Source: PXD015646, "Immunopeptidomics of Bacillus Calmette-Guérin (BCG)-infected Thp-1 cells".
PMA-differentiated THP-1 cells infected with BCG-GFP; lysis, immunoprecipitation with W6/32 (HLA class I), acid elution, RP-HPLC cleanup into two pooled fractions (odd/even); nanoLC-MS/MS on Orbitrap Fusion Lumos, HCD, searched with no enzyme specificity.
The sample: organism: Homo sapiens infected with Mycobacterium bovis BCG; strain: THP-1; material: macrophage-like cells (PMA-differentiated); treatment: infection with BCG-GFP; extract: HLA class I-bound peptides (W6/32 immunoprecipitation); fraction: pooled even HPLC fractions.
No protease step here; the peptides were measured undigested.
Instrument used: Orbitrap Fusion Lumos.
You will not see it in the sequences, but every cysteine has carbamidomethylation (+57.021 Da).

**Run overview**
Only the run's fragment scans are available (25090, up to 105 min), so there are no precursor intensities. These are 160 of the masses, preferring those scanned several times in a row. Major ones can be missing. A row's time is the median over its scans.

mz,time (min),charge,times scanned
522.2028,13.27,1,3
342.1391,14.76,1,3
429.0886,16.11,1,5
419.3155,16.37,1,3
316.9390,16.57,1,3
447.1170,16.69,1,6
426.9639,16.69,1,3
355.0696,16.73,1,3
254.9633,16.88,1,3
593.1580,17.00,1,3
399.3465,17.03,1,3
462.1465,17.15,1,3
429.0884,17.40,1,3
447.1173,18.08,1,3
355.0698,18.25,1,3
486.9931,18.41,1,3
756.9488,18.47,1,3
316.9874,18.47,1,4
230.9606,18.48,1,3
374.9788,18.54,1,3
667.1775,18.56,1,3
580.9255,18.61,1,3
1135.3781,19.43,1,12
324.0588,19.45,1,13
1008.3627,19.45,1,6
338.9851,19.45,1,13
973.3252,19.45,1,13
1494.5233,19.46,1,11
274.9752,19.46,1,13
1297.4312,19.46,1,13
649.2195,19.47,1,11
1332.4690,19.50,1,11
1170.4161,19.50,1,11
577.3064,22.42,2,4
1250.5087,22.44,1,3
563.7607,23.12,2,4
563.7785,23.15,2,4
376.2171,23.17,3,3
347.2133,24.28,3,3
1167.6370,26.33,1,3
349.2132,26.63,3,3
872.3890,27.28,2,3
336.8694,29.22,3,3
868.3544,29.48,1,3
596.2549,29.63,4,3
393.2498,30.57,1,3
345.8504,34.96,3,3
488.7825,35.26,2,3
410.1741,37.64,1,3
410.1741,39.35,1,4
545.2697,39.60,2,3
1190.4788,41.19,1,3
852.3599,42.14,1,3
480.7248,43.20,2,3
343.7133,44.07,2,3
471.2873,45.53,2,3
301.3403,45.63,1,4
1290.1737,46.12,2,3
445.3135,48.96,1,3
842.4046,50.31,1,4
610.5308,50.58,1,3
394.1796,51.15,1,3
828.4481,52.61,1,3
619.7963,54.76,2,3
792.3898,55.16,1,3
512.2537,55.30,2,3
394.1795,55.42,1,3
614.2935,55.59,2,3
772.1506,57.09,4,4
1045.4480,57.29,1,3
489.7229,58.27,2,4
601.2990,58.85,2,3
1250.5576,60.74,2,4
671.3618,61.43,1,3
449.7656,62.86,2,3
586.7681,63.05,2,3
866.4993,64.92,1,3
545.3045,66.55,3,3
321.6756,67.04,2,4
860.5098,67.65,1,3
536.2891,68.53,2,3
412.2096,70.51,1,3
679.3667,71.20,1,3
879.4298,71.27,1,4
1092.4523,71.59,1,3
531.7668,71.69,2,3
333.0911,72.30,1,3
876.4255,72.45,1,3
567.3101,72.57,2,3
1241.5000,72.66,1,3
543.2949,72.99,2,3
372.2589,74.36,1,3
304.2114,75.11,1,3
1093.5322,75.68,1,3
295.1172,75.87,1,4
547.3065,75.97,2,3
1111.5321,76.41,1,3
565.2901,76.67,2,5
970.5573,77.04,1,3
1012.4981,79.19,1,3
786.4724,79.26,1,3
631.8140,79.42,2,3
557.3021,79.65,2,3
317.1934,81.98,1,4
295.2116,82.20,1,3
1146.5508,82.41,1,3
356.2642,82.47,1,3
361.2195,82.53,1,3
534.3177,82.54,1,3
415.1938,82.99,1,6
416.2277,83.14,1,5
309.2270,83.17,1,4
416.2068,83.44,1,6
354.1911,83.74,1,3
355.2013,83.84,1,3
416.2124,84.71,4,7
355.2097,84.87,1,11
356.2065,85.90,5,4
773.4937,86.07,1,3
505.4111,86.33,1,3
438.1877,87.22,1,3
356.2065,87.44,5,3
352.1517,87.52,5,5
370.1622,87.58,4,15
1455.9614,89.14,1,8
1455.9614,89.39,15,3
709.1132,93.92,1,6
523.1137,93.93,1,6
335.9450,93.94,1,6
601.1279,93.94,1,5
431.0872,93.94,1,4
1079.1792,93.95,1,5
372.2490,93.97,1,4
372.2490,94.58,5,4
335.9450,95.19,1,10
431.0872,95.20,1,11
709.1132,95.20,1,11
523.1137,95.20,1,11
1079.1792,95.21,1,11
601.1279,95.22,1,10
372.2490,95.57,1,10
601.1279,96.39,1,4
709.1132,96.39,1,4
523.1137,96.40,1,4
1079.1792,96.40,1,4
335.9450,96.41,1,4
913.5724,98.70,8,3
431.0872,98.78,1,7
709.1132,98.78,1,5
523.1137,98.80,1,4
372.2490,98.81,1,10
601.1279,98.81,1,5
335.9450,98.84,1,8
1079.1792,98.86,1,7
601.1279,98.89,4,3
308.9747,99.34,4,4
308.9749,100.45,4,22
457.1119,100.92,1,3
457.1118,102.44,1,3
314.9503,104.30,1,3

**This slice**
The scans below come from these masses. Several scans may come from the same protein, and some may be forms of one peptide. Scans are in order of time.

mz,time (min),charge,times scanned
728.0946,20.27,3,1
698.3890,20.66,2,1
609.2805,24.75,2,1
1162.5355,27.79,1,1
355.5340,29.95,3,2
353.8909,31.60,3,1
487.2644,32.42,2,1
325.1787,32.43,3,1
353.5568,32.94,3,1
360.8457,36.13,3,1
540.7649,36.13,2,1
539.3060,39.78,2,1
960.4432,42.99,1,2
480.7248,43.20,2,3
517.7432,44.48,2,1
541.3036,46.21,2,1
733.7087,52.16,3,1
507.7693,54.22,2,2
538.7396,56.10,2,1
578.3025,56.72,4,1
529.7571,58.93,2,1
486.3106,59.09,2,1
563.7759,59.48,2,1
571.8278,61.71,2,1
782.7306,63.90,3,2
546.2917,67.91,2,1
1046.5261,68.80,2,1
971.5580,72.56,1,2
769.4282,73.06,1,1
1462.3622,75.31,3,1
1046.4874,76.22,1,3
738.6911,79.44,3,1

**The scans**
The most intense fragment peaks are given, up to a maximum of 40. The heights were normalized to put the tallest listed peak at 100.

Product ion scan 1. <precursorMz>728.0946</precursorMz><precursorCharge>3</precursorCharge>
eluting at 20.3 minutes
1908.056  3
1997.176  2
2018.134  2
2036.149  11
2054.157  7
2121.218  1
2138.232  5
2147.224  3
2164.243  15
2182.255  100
Proposed sequence: GQHTKTTGRRGRTVGVSKKK
Chance of being right: 60%
Fragment ions: y18 = 1997.176, b18 = 1908.056, b19 = 2036.149, b19-H2O = 2018.134, prec = 2182.255

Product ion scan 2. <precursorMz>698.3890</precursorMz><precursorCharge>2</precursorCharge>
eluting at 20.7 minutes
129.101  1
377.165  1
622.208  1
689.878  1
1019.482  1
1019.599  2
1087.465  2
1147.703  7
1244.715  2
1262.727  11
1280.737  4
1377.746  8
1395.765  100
Proposed sequence: RILKHGAKDKDD
Chance of being right: 90%
Fragment ions: y3 = 377.165, b9 = 1019.599, b10 = 1147.703, b11 = 1262.727, b11-H2O = 1244.715, prec-NH3(2+) = 689.878, prec = 1395.765

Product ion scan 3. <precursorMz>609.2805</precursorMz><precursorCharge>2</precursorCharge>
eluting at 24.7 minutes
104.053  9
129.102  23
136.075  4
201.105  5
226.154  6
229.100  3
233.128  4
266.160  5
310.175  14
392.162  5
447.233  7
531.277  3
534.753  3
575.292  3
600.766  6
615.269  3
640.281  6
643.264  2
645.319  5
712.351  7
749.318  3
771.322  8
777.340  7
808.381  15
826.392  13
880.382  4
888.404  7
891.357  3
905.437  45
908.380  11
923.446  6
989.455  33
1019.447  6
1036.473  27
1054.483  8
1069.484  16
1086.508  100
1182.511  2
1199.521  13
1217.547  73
Proposed sequence: MPYNHQHKY
Chance of being right: 99%
Fragment ions: y2 = 310.175, y3 = 447.233, y4 = 575.292, y5 = 712.351, y6 = 826.392, y7 = 989.455, y8 = 1086.508, b2 = 229.100, b3 = 392.162, b5 = 643.264, b6 = 771.322, b7 = 908.380, b8 = 1036.473, y8-NH3 = 1069.484, b7-NH3 = 891.357, b8-NH3 = 1019.447, a2 = 201.105, a5 = 615.269, a7 = 880.382, prec-NH3(2+) = 600.766, prec = 1217.547, int. HK = 266.160, int. HQHK = 531.277, int. PYNHQ = 640.281, int. PYNHQH = 777.340, imm. M = 104.053, imm. Y = 136.075

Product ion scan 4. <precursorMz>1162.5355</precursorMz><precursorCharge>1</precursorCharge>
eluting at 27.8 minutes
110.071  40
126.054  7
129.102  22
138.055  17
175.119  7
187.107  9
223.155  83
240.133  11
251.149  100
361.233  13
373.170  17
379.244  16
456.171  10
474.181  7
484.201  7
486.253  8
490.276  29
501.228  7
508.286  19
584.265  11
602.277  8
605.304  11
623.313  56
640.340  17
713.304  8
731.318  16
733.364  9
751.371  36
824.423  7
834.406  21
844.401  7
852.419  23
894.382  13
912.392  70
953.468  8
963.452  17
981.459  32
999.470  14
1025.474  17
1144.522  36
Proposed sequence: HLKEDQTEY
Chance of being right: 99%
Fragment ions: y7 = 912.392, y8 = 1025.474, b2 = 251.149, b3 = 379.244, b4 = 508.286, b5 = 623.313, b6 = 751.371, b7 = 852.419, b8 = 981.459, y7-H2O = 894.382, b4-H2O = 490.276, b5-H2O = 605.304, b6-H2O = 733.364, b7-H2O = 834.406, b8-H2O = 963.452, a2 = 223.155, a7 = 824.423, a8 = 953.468, prec-H2O = 1144.522, int. KED = 373.170, int. EDQT = 474.181, int. LKED = 486.253, int. KEDQ = 501.228, imm. H = 110.071

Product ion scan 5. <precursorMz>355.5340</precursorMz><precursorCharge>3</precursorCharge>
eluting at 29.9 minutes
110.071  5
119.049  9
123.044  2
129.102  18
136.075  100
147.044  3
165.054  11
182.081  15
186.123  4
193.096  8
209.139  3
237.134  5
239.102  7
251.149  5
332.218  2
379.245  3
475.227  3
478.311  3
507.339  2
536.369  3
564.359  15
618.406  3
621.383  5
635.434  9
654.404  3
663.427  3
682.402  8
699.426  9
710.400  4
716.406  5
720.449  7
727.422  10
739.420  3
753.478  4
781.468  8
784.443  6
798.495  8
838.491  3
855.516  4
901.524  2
Proposed sequence: YGKKLHVGY
Chance of being right: 99%
Fragment ions: y1 = 182.081, y2 = 239.102, y4 = 475.227, y6 = 716.406, y8 = 901.524, b6 = 727.422, b6-NH3 = 710.400, a2 = 193.096, a6 = 699.426, int. GK = 186.123, int. HV-CO = 209.139, int. HV = 237.134, int. LH = 251.149, int. KLH = 379.245, int. KLHV = 478.311, int. KKLH = 507.339, imm. H = 110.071, imm. Y = 136.075

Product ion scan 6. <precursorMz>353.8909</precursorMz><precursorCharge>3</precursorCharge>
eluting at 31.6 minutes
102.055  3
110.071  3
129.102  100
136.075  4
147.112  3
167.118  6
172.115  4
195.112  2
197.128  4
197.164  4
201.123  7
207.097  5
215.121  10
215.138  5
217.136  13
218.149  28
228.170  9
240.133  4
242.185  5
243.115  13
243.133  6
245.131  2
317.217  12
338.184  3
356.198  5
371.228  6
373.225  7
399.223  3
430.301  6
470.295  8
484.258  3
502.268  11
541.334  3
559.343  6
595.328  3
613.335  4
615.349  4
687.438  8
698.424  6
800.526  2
Proposed sequence: KMLKEIVKA
Chance of being right: 99%
Fragment ions: y2 = 218.149, y3 = 317.217, y4 = 430.301, y5 = 559.343, y6 = 687.438, y7 = 800.526, b3 = 373.225, y2-NH3 = 201.123, y5-H2O = 541.334, b2-NH3 = 243.115, b3-NH3 = 356.198, b5-NH3 = 613.335, int. LKE = 371.228, int. KEIV = 470.295, int. MLKE = 502.268, imm. E = 102.055

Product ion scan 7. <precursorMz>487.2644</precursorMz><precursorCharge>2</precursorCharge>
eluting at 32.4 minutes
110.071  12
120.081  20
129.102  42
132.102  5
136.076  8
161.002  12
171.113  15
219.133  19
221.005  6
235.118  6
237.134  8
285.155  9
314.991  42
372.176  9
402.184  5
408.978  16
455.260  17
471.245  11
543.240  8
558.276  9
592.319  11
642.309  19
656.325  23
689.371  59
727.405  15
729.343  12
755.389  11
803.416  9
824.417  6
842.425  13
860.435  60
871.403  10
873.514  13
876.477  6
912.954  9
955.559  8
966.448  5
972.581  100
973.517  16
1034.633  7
Proposed sequence: IGNPHHVSL
Chance of being right: 99%
Fragment ions: y1 = 132.102, y2 = 219.133, y4 = 455.260, y5 = 592.319, y6 = 689.371, y7 = 803.416, y8 = 860.435, b2 = 171.113, b3 = 285.155, b6 = 656.325, b7 = 755.389, b8 = 842.425, b8-H2O = 824.417, prec = 973.517, int. PHH = 372.176, int. PHHV = 471.245, int. PHHVS = 558.276, imm. H = 110.071

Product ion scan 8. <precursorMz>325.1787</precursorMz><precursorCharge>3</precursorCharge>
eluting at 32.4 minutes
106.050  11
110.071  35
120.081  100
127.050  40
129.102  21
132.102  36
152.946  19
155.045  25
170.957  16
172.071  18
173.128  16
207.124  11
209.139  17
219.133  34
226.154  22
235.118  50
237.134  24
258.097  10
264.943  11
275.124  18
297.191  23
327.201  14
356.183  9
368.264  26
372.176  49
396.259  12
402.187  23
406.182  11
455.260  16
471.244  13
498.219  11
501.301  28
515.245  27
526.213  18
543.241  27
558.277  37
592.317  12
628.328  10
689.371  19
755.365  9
Same neutral mass as scan 7, at another charge and at about the same time. Shared peaks include scan 7's y1, y2, y4, y5 and y6.
Proposed sequence: IGNPHHVSL
Chance of being right: 99%
Fragment ions: y1 = 132.102, y2 = 219.133, y4 = 455.260, y5 = 592.317, y6 = 689.371, imm. H = 110.071

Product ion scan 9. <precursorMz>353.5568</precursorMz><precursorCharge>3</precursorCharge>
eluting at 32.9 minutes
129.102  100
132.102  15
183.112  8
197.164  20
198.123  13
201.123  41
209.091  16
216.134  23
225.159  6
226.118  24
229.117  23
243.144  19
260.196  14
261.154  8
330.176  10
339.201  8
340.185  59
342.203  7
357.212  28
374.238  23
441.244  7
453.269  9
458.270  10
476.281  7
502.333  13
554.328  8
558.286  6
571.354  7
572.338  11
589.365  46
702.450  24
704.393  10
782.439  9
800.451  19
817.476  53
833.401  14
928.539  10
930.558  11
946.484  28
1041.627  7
Proposed sequence: KLDLSKNKL
Chance of being right: 99%
Fragment ions: y1 = 132.102, y2 = 260.196, y3 = 374.238, y4 = 502.333, y5 = 589.365, y6 = 702.450, y7 = 817.476, y8 = 930.558, b3 = 357.212, y5-H2O = 571.354, y5-NH3 = 572.338, y7-NH3 = 800.451, b2-NH3 = 225.159, b3-H2O = 339.201, b3-NH3 = 340.185, b4-NH3 = 453.269, b7-NH3 = 782.439, int. LS-H2O = 183.112, int. SK-H2O = 198.123, int. LS = 201.123, int. SK = 216.134, int. LD = 229.117, int. KN = 243.144, int. SKN = 330.176, int. LDL = 342.203, int. SKNK = 458.270

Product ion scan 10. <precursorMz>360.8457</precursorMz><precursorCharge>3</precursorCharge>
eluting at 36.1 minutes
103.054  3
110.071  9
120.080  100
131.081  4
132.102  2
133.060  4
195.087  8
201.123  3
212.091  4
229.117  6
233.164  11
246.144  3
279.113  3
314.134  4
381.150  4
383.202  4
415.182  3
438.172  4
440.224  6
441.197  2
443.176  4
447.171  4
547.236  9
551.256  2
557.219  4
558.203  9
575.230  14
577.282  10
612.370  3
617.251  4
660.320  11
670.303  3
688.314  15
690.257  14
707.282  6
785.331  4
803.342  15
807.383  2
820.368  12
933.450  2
Proposed sequence: FLDQHGHNL
Chance of being right: 99%
Fragment ions: y1 = 132.102, y2 = 246.144, y3 = 383.202, y4 = 440.224, y5 = 577.282, y7 = 820.368, y8 = 933.450, y2-NH3 = 229.117, y6-NH3 = 688.314, y7-NH3 = 803.342, a2 = 233.164, int. HG = 195.087, int. DQH = 381.150, int. DQHG = 438.172, imm. H = 110.071, imm. F = 120.080

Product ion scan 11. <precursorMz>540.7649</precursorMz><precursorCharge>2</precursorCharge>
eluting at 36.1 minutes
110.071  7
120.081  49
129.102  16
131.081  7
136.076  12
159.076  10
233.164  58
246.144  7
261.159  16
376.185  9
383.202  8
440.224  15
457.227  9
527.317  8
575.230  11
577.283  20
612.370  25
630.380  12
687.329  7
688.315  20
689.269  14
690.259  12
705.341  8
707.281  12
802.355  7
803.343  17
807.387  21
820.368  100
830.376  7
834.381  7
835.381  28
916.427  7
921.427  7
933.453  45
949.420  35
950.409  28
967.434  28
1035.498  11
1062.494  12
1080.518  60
The same neutral mass as scan 10, at another charge and at about the same time. The peaks in common include scan 10's y2, y3, y4, y5, y7 and y8.
Proposed sequence: FLDQHGHNL
Chance of being right: 99%
Fragment ions: y2 = 246.144, y3 = 383.202, y4 = 440.224, y5 = 577.283, y6 = 705.341, y7 = 820.368, y8 = 933.453, b2 = 261.159, b3 = 376.185, b7 = 835.381, b8 = 949.420, y6-NH3 = 688.315, y7-H2O = 802.355, y7-NH3 = 803.343, y8-NH3 = 916.427, a2 = 233.164, a7 = 807.387, a8 = 921.427, prec = 1080.518, imm. H = 110.071, imm. F = 120.081

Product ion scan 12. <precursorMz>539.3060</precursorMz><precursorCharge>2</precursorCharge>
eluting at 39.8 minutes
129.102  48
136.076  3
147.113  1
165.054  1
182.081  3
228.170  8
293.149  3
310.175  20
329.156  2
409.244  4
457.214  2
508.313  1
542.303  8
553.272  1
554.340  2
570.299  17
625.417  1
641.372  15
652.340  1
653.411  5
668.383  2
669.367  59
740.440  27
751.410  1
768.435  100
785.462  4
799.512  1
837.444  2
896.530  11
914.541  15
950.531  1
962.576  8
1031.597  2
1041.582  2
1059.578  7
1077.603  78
Proposed sequence: DGRQIVVKY
Chance of being right: 99%
Fragment ions: y1 = 182.081, y2 = 310.175, y3 = 409.244, y4 = 508.313, y8 = 962.576, b3 = 329.156, b4 = 457.214, b5 = 570.299, b6 = 669.367, b7 = 768.435, b8 = 896.530, y2-NH3 = 293.149, b5-NH3 = 553.272, b6-NH3 = 652.340, b7-NH3 = 751.410, a5 = 542.303, a6 = 641.372, a7 = 740.440, prec = 1077.603, int. VK = 228.170, imm. Y = 136.076

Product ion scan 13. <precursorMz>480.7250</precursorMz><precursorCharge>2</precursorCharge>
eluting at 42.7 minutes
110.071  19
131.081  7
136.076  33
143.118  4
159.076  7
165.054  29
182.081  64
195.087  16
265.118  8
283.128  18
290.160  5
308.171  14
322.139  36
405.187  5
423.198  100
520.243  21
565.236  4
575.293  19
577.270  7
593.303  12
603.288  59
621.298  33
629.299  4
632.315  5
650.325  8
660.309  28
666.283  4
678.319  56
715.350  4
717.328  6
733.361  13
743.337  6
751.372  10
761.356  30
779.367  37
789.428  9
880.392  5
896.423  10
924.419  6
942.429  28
Proposed sequence: HGIDPTGTY
Chance of being right: 99%
Fragment ions: y1 = 182.081, y2 = 283.128, b2 = 195.087, b3 = 308.171, b4 = 423.198, b6 = 621.298, b7 = 678.319, b8 = 779.367, y2-H2O = 265.118, y3-H2O = 322.139, b3-H2O = 290.160, b4-H2O = 405.187, b6-H2O = 603.288, b7-H2O = 660.309, b8-H2O = 761.356, a6 = 593.303, a7 = 650.325, a8 = 751.372, int. TG-CO = 131.081, int. TG = 159.076, imm. H = 110.071, imm. Y = 136.076

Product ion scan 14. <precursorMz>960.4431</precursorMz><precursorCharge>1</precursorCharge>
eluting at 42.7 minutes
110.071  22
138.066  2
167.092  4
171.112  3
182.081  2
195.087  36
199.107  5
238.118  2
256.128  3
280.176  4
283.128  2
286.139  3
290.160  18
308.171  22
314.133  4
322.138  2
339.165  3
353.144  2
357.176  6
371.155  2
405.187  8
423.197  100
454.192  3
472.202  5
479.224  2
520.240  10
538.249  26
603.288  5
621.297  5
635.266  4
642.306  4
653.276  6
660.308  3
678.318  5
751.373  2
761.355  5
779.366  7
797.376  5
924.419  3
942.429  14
Same neutral mass as scan 13, at another charge and at about the same time. The peaks in common include that scan's b2, b3, b4, b6, b7, b8, y1 and y2.
Proposed sequence: HGIDPTGTY
Chance of being right: 99%
Fragment ions: y1 = 182.081, y2 = 283.128, y5 = 538.249, y6 = 653.276, b2 = 195.087, b3 = 308.171, b4 = 423.197, b6 = 621.297, b7 = 678.318, b8 = 779.366, y3-H2O = 322.138, y5-H2O = 520.240, y6-H2O = 635.266, b4-H2O = 405.187, b6-H2O = 603.288, b7-H2O = 660.308, b8-H2O = 761.355, a2 = 167.092, a3 = 280.176, a8 = 751.373, prec-H2O = 942.429, int. GI = 171.112, int. PT = 199.107, int. PTG-H2O = 238.118, int. PTG = 256.128, int. GID = 286.139, int. DPT = 314.133, int. PTGT = 357.176, int. DPTG = 371.155, imm. H = 110.071

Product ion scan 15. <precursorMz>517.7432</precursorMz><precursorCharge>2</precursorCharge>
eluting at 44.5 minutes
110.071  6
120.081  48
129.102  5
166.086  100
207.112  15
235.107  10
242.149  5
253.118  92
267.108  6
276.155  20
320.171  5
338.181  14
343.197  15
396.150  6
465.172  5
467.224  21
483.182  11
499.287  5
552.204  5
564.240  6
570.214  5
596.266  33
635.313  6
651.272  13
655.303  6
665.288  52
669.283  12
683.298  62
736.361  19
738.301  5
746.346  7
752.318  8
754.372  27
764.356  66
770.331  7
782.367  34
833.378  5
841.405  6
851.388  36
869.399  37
Proposed sequence: LSHEESVSF
Chance of being right: 99%
Fragment ions: y1 = 166.086, y2 = 253.118, b3 = 338.181, b4 = 467.224, b5 = 596.266, b6 = 683.298, b7 = 782.367, b8 = 869.399, y2-H2O = 235.107, b3-H2O = 320.171, b6-H2O = 665.288, b7-H2O = 764.356, b8-H2O = 851.388, a6 = 655.303, a7 = 754.372, a8 = 841.405, int. HE = 267.108, int. HEE = 396.150, int. SHEE = 483.182, imm. H = 110.071, imm. F = 120.081

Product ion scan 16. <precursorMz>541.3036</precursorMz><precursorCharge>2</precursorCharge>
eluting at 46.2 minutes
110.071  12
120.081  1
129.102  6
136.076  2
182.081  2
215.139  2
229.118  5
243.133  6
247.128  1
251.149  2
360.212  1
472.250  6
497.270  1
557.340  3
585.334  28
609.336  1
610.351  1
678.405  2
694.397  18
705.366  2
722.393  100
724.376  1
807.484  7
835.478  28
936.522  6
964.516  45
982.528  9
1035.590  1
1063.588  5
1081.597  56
Proposed sequence: RVSELHLEV
Chance of being right: 99%
Fragment ions: y2 = 247.128, y3 = 360.212, y4 = 497.270, y5 = 610.351, b4 = 472.250, b5 = 585.334, b6 = 722.393, b7 = 835.478, b8 = 964.516, y2-H2O = 229.118, b6-NH3 = 705.366, a5 = 557.340, a6 = 694.397, a7 = 807.484, a8 = 936.522, prec = 1081.597, int. EL-CO = 215.139, int. EL = 243.133, int. LH = 251.149, imm. H = 110.071

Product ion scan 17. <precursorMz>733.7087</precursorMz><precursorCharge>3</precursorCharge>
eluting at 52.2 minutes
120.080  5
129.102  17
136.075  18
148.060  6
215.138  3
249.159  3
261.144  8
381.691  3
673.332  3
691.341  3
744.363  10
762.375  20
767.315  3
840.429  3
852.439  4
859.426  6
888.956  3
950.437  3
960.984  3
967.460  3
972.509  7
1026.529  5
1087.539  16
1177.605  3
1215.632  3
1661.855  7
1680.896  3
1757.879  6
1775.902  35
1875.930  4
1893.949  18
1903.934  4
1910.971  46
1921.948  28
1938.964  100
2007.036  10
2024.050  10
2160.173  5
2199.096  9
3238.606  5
Proposed sequence: ELYREAPIDKKGNFNYIE
Chance of being right: 99%
Fragment ions: y1 = 148.060, y2 = 261.144, b5 = 691.341, b6 = 762.375, b6(2+) = 381.691, b7 = 859.426, b8 = 972.509, b9 = 1087.539, b10 = 1215.632, b14 = 1661.855, b15 = 1775.902, b16 = 1938.964, b17(2+) = 1026.529, b5-H2O = 673.332, b6-H2O = 744.363, b15-H2O = 1757.879, b16-NH3 = 1921.948, b16-H2O(2+) = 960.984, a2 = 215.138, a16 = 1910.971, prec = 2199.096, imm. F = 120.080, imm. Y = 136.075

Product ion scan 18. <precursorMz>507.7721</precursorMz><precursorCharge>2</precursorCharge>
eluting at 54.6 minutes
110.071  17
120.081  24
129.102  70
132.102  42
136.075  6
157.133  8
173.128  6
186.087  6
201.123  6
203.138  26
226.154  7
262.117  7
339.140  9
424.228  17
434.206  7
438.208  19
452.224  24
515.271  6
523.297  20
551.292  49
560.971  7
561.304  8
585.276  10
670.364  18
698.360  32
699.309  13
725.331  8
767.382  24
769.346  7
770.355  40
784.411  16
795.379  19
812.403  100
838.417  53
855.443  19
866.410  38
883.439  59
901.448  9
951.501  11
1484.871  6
Proposed sequence: LSNHVFNAL
Chance of being right: 99%
Fragment ions: y1 = 132.102, y2 = 203.138, y8 = 901.448, b2 = 201.123, b4 = 452.224, b5 = 551.292, b6 = 698.360, b7 = 812.403, b8 = 883.439, b7-NH3 = 795.379, b8-NH3 = 866.410, a2 = 173.128, a4 = 424.228, a5 = 523.297, a6 = 670.364, a7 = 784.411, a8 = 855.443, int. NA = 186.087, int. FN = 262.117, int. SNH = 339.140, int. SNHV = 438.208, imm. H = 110.071, imm. F = 120.081

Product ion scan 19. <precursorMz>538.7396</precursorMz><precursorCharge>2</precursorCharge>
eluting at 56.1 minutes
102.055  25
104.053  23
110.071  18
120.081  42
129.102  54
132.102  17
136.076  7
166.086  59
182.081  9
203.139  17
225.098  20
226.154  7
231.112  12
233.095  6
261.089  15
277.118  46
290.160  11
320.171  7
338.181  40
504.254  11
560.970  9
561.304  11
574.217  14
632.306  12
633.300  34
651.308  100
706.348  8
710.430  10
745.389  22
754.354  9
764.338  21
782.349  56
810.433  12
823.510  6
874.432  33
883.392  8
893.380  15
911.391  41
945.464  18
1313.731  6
Proposed sequence: HSIPSEMEF
Chance of being right: 99%
Fragment ions: y1 = 166.086, b2 = 225.098, b3 = 338.181, b6 = 651.308, b7 = 782.349, b8 = 911.391, y2-H2O = 277.118, b3-H2O = 320.171, b5-H2O = 504.254, b6-H2O = 633.300, b7-H2O = 764.338, b8-H2O = 893.380, a7 = 754.354, a8 = 883.392, int. EM-CO = 233.095, int. EM = 261.089, int. PSEME = 574.217, imm. E = 102.055, imm. M = 104.053, imm. H = 110.071, imm. F = 120.081

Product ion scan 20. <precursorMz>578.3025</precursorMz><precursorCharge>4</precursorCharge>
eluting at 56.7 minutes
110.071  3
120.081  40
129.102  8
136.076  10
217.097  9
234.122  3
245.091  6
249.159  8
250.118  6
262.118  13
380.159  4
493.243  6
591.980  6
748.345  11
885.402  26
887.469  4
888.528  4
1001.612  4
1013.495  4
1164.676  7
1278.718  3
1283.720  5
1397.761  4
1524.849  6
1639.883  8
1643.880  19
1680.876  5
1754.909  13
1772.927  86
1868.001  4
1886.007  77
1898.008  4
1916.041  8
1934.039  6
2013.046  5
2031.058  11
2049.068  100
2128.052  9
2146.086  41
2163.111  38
Proposed sequence: FNYIEFTRILKHGAKDKDD
Chance of being right: 99%
Fragment ions: y7 = 748.345, y7(3+) = 250.118, y8 = 885.402, y9 = 1013.495, y14 = 1643.880, y15 = 1772.927, y16 = 1886.007, y17 = 2049.068, y18 = 2163.111, b2 = 262.118, y15-H2O = 1754.909, y16-H2O = 1868.001, y17-H2O = 2031.058, y18-NH3 = 2146.086, b2-NH3 = 245.091, a2 = 234.122, imm. H = 110.071, imm. F = 120.081, imm. Y = 136.076

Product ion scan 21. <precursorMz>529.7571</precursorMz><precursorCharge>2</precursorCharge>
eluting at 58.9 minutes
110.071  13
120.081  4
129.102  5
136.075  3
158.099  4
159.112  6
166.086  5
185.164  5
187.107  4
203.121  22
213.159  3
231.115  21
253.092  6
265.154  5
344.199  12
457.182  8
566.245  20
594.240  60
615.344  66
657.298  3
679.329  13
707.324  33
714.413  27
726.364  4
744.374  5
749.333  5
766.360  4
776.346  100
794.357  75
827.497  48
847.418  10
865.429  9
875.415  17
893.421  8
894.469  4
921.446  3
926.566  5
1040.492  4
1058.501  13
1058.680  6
Proposed sequence: HDFGHLSVF
Chance of being right: 99%
Fragment ions: y1 = 166.086, y2 = 265.154, y8 = 921.446, b2 = 253.092, b4 = 457.182, b5 = 594.240, b6 = 707.324, b7 = 794.357, b8 = 893.421, b7-H2O = 776.346, b8-H2O = 875.415, a5 = 566.245, a6 = 679.329, a7 = 766.360, a8 = 865.429, prec = 1058.501, int. SV-CO = 159.112, int. SV = 187.107, imm. H = 110.071, imm. F = 120.081

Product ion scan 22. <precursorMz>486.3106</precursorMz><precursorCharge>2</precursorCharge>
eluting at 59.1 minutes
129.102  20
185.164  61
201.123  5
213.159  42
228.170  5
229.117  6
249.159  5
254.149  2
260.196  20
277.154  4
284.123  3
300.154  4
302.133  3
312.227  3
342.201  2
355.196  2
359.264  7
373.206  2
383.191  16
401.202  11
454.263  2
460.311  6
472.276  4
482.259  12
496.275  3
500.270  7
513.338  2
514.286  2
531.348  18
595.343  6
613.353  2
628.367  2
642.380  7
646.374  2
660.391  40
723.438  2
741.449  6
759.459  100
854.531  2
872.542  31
Proposed sequence: VLVEATVKL
Chance of being right: 99%
Fragment ions: y2 = 260.196, y3 = 359.264, y4 = 460.311, y5 = 531.348, y6 = 660.391, y7 = 759.459, y8 = 872.542, b2 = 213.159, b3 = 312.227, b6 = 613.353, y5-H2O = 513.338, y6-H2O = 642.380, y7-H2O = 741.449, y8-H2O = 854.531, b6-H2O = 595.343, a2 = 185.164, int. TV = 201.123, int. VK = 228.170, int. VE = 229.117, int. EAT-H2O = 284.123, int. VEA = 300.154, int. EAT = 302.133, int. LVE = 342.201, int. VEAT = 401.202

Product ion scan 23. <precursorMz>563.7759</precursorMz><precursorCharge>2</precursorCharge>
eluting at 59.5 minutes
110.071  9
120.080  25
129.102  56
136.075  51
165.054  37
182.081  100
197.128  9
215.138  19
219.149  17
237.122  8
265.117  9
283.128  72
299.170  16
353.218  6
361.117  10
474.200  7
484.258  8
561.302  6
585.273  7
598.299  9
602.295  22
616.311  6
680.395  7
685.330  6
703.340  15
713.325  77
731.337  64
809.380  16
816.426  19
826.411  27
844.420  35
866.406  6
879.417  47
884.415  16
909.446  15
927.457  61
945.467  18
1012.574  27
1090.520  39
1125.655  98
Proposed sequence: ELKMNDLTY
Chance of being right: 95%
Fragment ions: y1 = 182.081, y2 = 283.128, y7 = 884.415, b5 = 616.311, b6 = 731.337, b7 = 844.420, b8 = 945.467, y2-H2O = 265.117, y7-H2O = 866.406, b3-H2O = 353.218, b4-H2O = 484.258, b5-H2O = 598.299, b6-H2O = 713.325, b7-H2O = 826.411, b8-H2O = 927.457, a2 = 215.138, a6 = 703.340, a7 = 816.426, int. MND = 361.117, int. MNDL = 474.200, imm. Y = 136.075

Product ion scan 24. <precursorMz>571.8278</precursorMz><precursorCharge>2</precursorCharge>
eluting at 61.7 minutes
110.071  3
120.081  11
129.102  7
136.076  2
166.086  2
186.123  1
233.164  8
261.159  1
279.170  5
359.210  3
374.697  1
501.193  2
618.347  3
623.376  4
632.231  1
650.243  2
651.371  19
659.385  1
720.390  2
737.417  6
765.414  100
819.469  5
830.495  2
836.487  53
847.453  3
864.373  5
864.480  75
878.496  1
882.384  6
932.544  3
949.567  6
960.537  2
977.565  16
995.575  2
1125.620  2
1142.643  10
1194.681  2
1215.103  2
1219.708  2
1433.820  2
Proposed sequence: FPRLHNVLF
Chance of being right: 99%
Fragment ions: y1 = 166.086, y2 = 279.170, y8 = 995.575, b5 = 651.371, b6 = 765.414, b7 = 864.480, b8 = 977.565, y2-H2O = 261.159, b6-NH3(2+) = 374.697, b7-NH3 = 847.453, b8-NH3 = 960.537, a5 = 623.376, a6 = 737.417, a7 = 836.487, a8 = 949.567, prec = 1142.643, int. PRLHN = 618.347, imm. H = 110.071, imm. F = 120.081

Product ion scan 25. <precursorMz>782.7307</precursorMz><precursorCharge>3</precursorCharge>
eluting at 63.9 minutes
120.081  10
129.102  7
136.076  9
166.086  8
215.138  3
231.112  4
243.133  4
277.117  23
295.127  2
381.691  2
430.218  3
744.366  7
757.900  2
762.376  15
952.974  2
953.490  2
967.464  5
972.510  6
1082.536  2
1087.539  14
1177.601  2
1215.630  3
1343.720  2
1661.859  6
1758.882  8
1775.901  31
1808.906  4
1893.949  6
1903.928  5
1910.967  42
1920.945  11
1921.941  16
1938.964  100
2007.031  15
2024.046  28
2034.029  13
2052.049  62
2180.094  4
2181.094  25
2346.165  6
Relative to scan 17, this peptide measures about 147.07 Da heavier. The peaks in common include that scan's b6, b6(2+), b8, b9, b10, b14, b15 and b16. Moved by the same mass: that scan's y1 to 295.127 (y2 here).
Proposed sequence: ELYREAPIDKKGNFNYIEF
Chance of being right: 99%
Fragment ions: y1 = 166.086, y2 = 295.127, b2 = 243.133, b6 = 762.376, b6(2+) = 381.691, b7(2+) = 430.218, b8 = 972.510, b9 = 1087.539, b10 = 1215.630, b11 = 1343.720, b13(2+) = 757.900, b14 = 1661.859, b15 = 1775.901, b16 = 1938.964, b17 = 2052.049, b18 = 2181.094, y2-H2O = 277.117, b15-NH3 = 1758.882, b16-H2O = 1920.945, b16-NH3 = 1921.941, b17-H2O = 2034.029, b18-NH3(2+) = 1082.536, a2 = 215.138, a16 = 1910.967, a17 = 2024.046, prec = 2346.165, imm. F = 120.081, imm. Y = 136.076

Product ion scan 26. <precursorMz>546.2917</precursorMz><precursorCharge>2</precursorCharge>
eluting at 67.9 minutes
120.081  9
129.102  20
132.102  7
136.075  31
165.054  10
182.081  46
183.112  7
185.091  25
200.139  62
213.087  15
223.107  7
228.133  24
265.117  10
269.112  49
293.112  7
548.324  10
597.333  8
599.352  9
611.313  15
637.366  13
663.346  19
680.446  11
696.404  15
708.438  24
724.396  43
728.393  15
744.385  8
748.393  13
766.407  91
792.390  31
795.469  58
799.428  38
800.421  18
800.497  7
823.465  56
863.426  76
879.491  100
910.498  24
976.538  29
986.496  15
Proposed sequence: DPIERLVSY
Chance of being right: 99%
Fragment ions: y1 = 182.081, y2 = 269.112, y5 = 637.366, y6 = 766.407, y7 = 879.491, y8 = 976.538, b2 = 213.087, b5 = 611.313, b6 = 724.396, b7 = 823.465, b8 = 910.498, y6-H2O = 748.393, a2 = 185.091, a6 = 696.404, a7 = 795.469, int. PIERLV = 708.438, imm. Y = 136.075

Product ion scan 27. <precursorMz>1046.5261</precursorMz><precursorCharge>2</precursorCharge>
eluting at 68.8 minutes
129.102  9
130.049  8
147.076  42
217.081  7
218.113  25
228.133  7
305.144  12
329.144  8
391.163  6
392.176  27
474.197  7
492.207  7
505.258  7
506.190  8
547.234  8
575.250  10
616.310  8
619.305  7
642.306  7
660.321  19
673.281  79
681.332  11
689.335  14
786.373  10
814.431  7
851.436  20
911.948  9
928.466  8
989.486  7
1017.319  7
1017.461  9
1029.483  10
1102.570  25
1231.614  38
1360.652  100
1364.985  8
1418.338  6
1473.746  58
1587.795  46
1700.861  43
Proposed sequence: SETTQLSKNLEELNISSAQ
Chance of being right: 99%
Fragment ions: y1 = 147.076, y2 = 218.113, y3 = 305.144, y4 = 392.176, y5 = 505.258, y6 = 619.305, b2 = 217.081, b5 = 547.234, b6 = 660.321, b9 = 989.486, b10 = 1102.570, b11 = 1231.614, b11(2+) = 616.310, b12 = 1360.652, b13 = 1473.746, b14 = 1587.795, b15 = 1700.861, y1-NH3 = 130.049, b6-H2O = 642.306, int. NL = 228.133

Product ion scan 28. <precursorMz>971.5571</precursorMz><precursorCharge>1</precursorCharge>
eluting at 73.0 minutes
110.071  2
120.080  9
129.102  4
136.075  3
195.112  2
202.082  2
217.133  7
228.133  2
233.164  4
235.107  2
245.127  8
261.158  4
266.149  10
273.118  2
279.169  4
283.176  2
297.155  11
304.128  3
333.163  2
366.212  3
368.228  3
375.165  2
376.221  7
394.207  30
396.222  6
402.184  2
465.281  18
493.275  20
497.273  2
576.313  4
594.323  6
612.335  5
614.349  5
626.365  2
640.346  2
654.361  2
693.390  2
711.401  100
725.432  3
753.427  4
Proposed sequence: FLPPAQVTV
Chance of being right: 95%
Fragment ions: y6 = 614.349, y7 = 711.401, b2 = 261.158, b6 = 654.361, b7 = 753.427, y7-H2O = 693.390, a2 = 233.164, a6 = 626.365, a7 = 725.432, int. PP = 195.112, int. QV = 228.133, int. PPA = 266.149, int. PAQ = 297.155, int. PPAQ = 394.207, int. PAQV = 396.222, int. PPAQV = 493.275, int. PAQVT = 497.273, int. PPAQVT = 594.323, imm. F = 120.080

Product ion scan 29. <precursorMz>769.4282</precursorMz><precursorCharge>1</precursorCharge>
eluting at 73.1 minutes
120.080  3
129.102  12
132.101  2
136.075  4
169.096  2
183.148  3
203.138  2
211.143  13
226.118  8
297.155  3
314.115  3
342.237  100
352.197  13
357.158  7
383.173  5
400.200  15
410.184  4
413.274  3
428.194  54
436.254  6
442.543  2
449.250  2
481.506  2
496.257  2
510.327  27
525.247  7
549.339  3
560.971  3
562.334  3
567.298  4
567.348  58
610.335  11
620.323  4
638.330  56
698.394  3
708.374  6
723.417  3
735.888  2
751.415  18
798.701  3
Proposed sequence: AMGPAPLI
Chance of being right: 99%
Fragment ions: y1 = 132.101, y3 = 342.237, y4 = 413.274, y5 = 510.327, y6 = 567.348, y7 = 698.394, b4 = 357.158, b5 = 428.194, b6 = 525.247, b7 = 638.330, b5-H2O = 410.184, b7-H2O = 620.323, a5 = 400.200, a7 = 610.335, prec-H2O = 751.415, int. PA = 169.096, int. PL-CO = 183.148, int. PL = 211.143, int. GPA = 226.118

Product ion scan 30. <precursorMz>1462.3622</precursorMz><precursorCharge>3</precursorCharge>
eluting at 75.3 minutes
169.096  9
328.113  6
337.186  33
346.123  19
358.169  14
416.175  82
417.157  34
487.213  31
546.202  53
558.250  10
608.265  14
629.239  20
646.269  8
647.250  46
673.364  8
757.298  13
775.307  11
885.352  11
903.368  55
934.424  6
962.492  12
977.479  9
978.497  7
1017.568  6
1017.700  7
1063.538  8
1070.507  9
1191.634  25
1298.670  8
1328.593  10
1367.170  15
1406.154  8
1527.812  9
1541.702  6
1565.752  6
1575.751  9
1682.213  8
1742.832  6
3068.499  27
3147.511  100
Proposed sequence: unknown

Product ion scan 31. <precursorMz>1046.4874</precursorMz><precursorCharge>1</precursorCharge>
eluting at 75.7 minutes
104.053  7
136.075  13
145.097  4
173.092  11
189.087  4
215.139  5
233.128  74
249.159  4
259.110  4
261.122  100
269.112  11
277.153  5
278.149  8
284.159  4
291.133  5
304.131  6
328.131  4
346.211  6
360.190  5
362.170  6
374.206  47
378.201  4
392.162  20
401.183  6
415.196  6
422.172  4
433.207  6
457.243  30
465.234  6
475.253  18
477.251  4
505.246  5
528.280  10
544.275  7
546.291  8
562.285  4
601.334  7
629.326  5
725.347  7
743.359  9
Proposed sequence: TAMPYLTSY
Chance of being right: 99%
Fragment ions: y2 = 269.112, y6 = 743.359, b2 = 173.092, b3 = 304.131, b4 = 401.183, y4-H2O = 465.234, y6-H2O = 725.347, a2 = 145.097, imm. M = 104.053, imm. Y = 136.075

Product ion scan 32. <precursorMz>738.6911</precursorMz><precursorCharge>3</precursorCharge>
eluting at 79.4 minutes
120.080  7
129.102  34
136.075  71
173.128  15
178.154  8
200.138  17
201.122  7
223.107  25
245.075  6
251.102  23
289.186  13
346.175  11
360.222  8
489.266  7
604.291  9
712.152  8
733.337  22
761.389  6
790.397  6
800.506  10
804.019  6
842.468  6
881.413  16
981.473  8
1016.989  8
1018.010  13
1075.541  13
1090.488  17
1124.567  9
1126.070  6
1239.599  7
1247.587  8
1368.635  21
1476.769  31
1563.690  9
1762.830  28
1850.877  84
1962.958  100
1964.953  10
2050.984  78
Proposed sequence: YSISQERFLDELEDEAKAA
Chance of being right: 99%
Fragment ions: y3 = 289.186, y4 = 360.222, y5 = 489.266, y6 = 604.291, y7 = 733.337, y10 = 1090.488, y16 = 1850.877, y18 = 2050.984, b2 = 251.102, b9 = 1124.567, b10 = 1239.599, b11 = 1368.635, y18-H2O(2+) = 1016.989, b3-H2O = 346.175, a2 = 223.107, int. SI-CO = 173.128, int. AK = 200.138, int. SI = 201.122, int. DE = 245.075, imm. F = 120.080, imm. Y = 136.075

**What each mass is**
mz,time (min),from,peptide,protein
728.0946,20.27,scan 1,GQHTKTTGRRGRTVGVSKKK (uncertain),"RPS18, if the peptide is right"
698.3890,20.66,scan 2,RILKHGAKDKDD,MYL12A (or a close relative)
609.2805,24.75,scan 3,MPYNHQHKY,FADS1
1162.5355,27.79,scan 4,HLKEDQTEY,HSP90AB1 (or a close relative)
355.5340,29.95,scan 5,YGKKLHVGY,ATP1B3
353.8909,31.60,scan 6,KMLKEIVKA,DDX27
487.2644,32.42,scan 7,IGNPHHVSL,URB2
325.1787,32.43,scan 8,IGNPHHVSL,URB2
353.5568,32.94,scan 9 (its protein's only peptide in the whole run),KLDLSKNKL,LRRC59 (rests on one peptide)
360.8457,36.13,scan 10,FLDQHGHNL,MACF1
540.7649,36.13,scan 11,FLDQHGHNL,MACF1
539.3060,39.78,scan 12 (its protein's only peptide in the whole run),DGRQIVVKY,DNAJA2 (rests on one peptide)
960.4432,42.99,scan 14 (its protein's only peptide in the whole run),HGIDPTGTY,TUBB4A (or a close relative) (rests on one peptide)
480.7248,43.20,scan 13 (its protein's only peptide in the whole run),HGIDPTGTY,TUBB4A (or a close relative) (rests on one peptide)
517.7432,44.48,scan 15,LSHEESVSF,HBP1
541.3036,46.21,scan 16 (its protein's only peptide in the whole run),RVSELHLEV,PACSIN2 (rests on one peptide)
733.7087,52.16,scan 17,ELYREAPIDKKGNFNYIE,MYL12A (or a close relative)
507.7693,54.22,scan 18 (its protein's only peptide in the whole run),LSNHVFNAL,RIOK3 (rests on one peptide)
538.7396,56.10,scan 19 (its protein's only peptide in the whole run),HSIPSEMEF,POLR2G (rests on one peptide)
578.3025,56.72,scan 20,FNYIEFTRILKHGAKDKDD,MYL12A (or a close relative)
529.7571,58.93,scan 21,HDFGHLSVF,FADS1
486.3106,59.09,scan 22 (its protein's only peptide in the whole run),VLVEATVKL,SH3BP5 (rests on one peptide)
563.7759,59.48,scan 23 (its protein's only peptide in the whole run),ELKMNDLTY,DOCK10 (rests on one peptide)
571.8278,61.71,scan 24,FPRLHNVLF,URB2
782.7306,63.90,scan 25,ELYREAPIDKKGNFNYIEF,MYL12A (or a close relative)
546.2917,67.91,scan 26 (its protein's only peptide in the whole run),DPIERLVSY,HS2ST1 (rests on one peptide)
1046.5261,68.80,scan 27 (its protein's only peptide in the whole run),SETTQLSKNLEELNISSAQ,MRPS17 (rests on one peptide)
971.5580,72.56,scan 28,FLPPAQVTV,NOL6
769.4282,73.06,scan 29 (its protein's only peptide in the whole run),AMGPAPLI,SATB1 (rests on one peptide)
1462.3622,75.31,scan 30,unlabelled,-
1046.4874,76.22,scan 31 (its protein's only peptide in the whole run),TAMPYLTSY,YTHDF2 (rests on one peptide)
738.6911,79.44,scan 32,YSISQERFLDELEDEAKAA,COA3

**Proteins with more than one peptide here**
- Scans 2, 17, 20 and 25: 4 peptides of Myosin regulatory light chain 12A (MYL12A, P19105, Homo sapiens). These scans cover residues 140-171 of its 171 residues. Each could also come from a close relative.
- Scans 3 and 21: 2 peptides of Acyl-CoA (8-3)-desaturase (FADS1, O60427, Homo sapiens). These scans cover residues 179-187 and 257-265 of its 444 residues.
- Scans 7, 8 and 24: 2 peptides of Unhealthy ribosome biogenesis protein 2 homolog (URB2, Q14146, Homo sapiens). These scans cover residues 1337-1345 and 1367-1375 of its 1524 residues.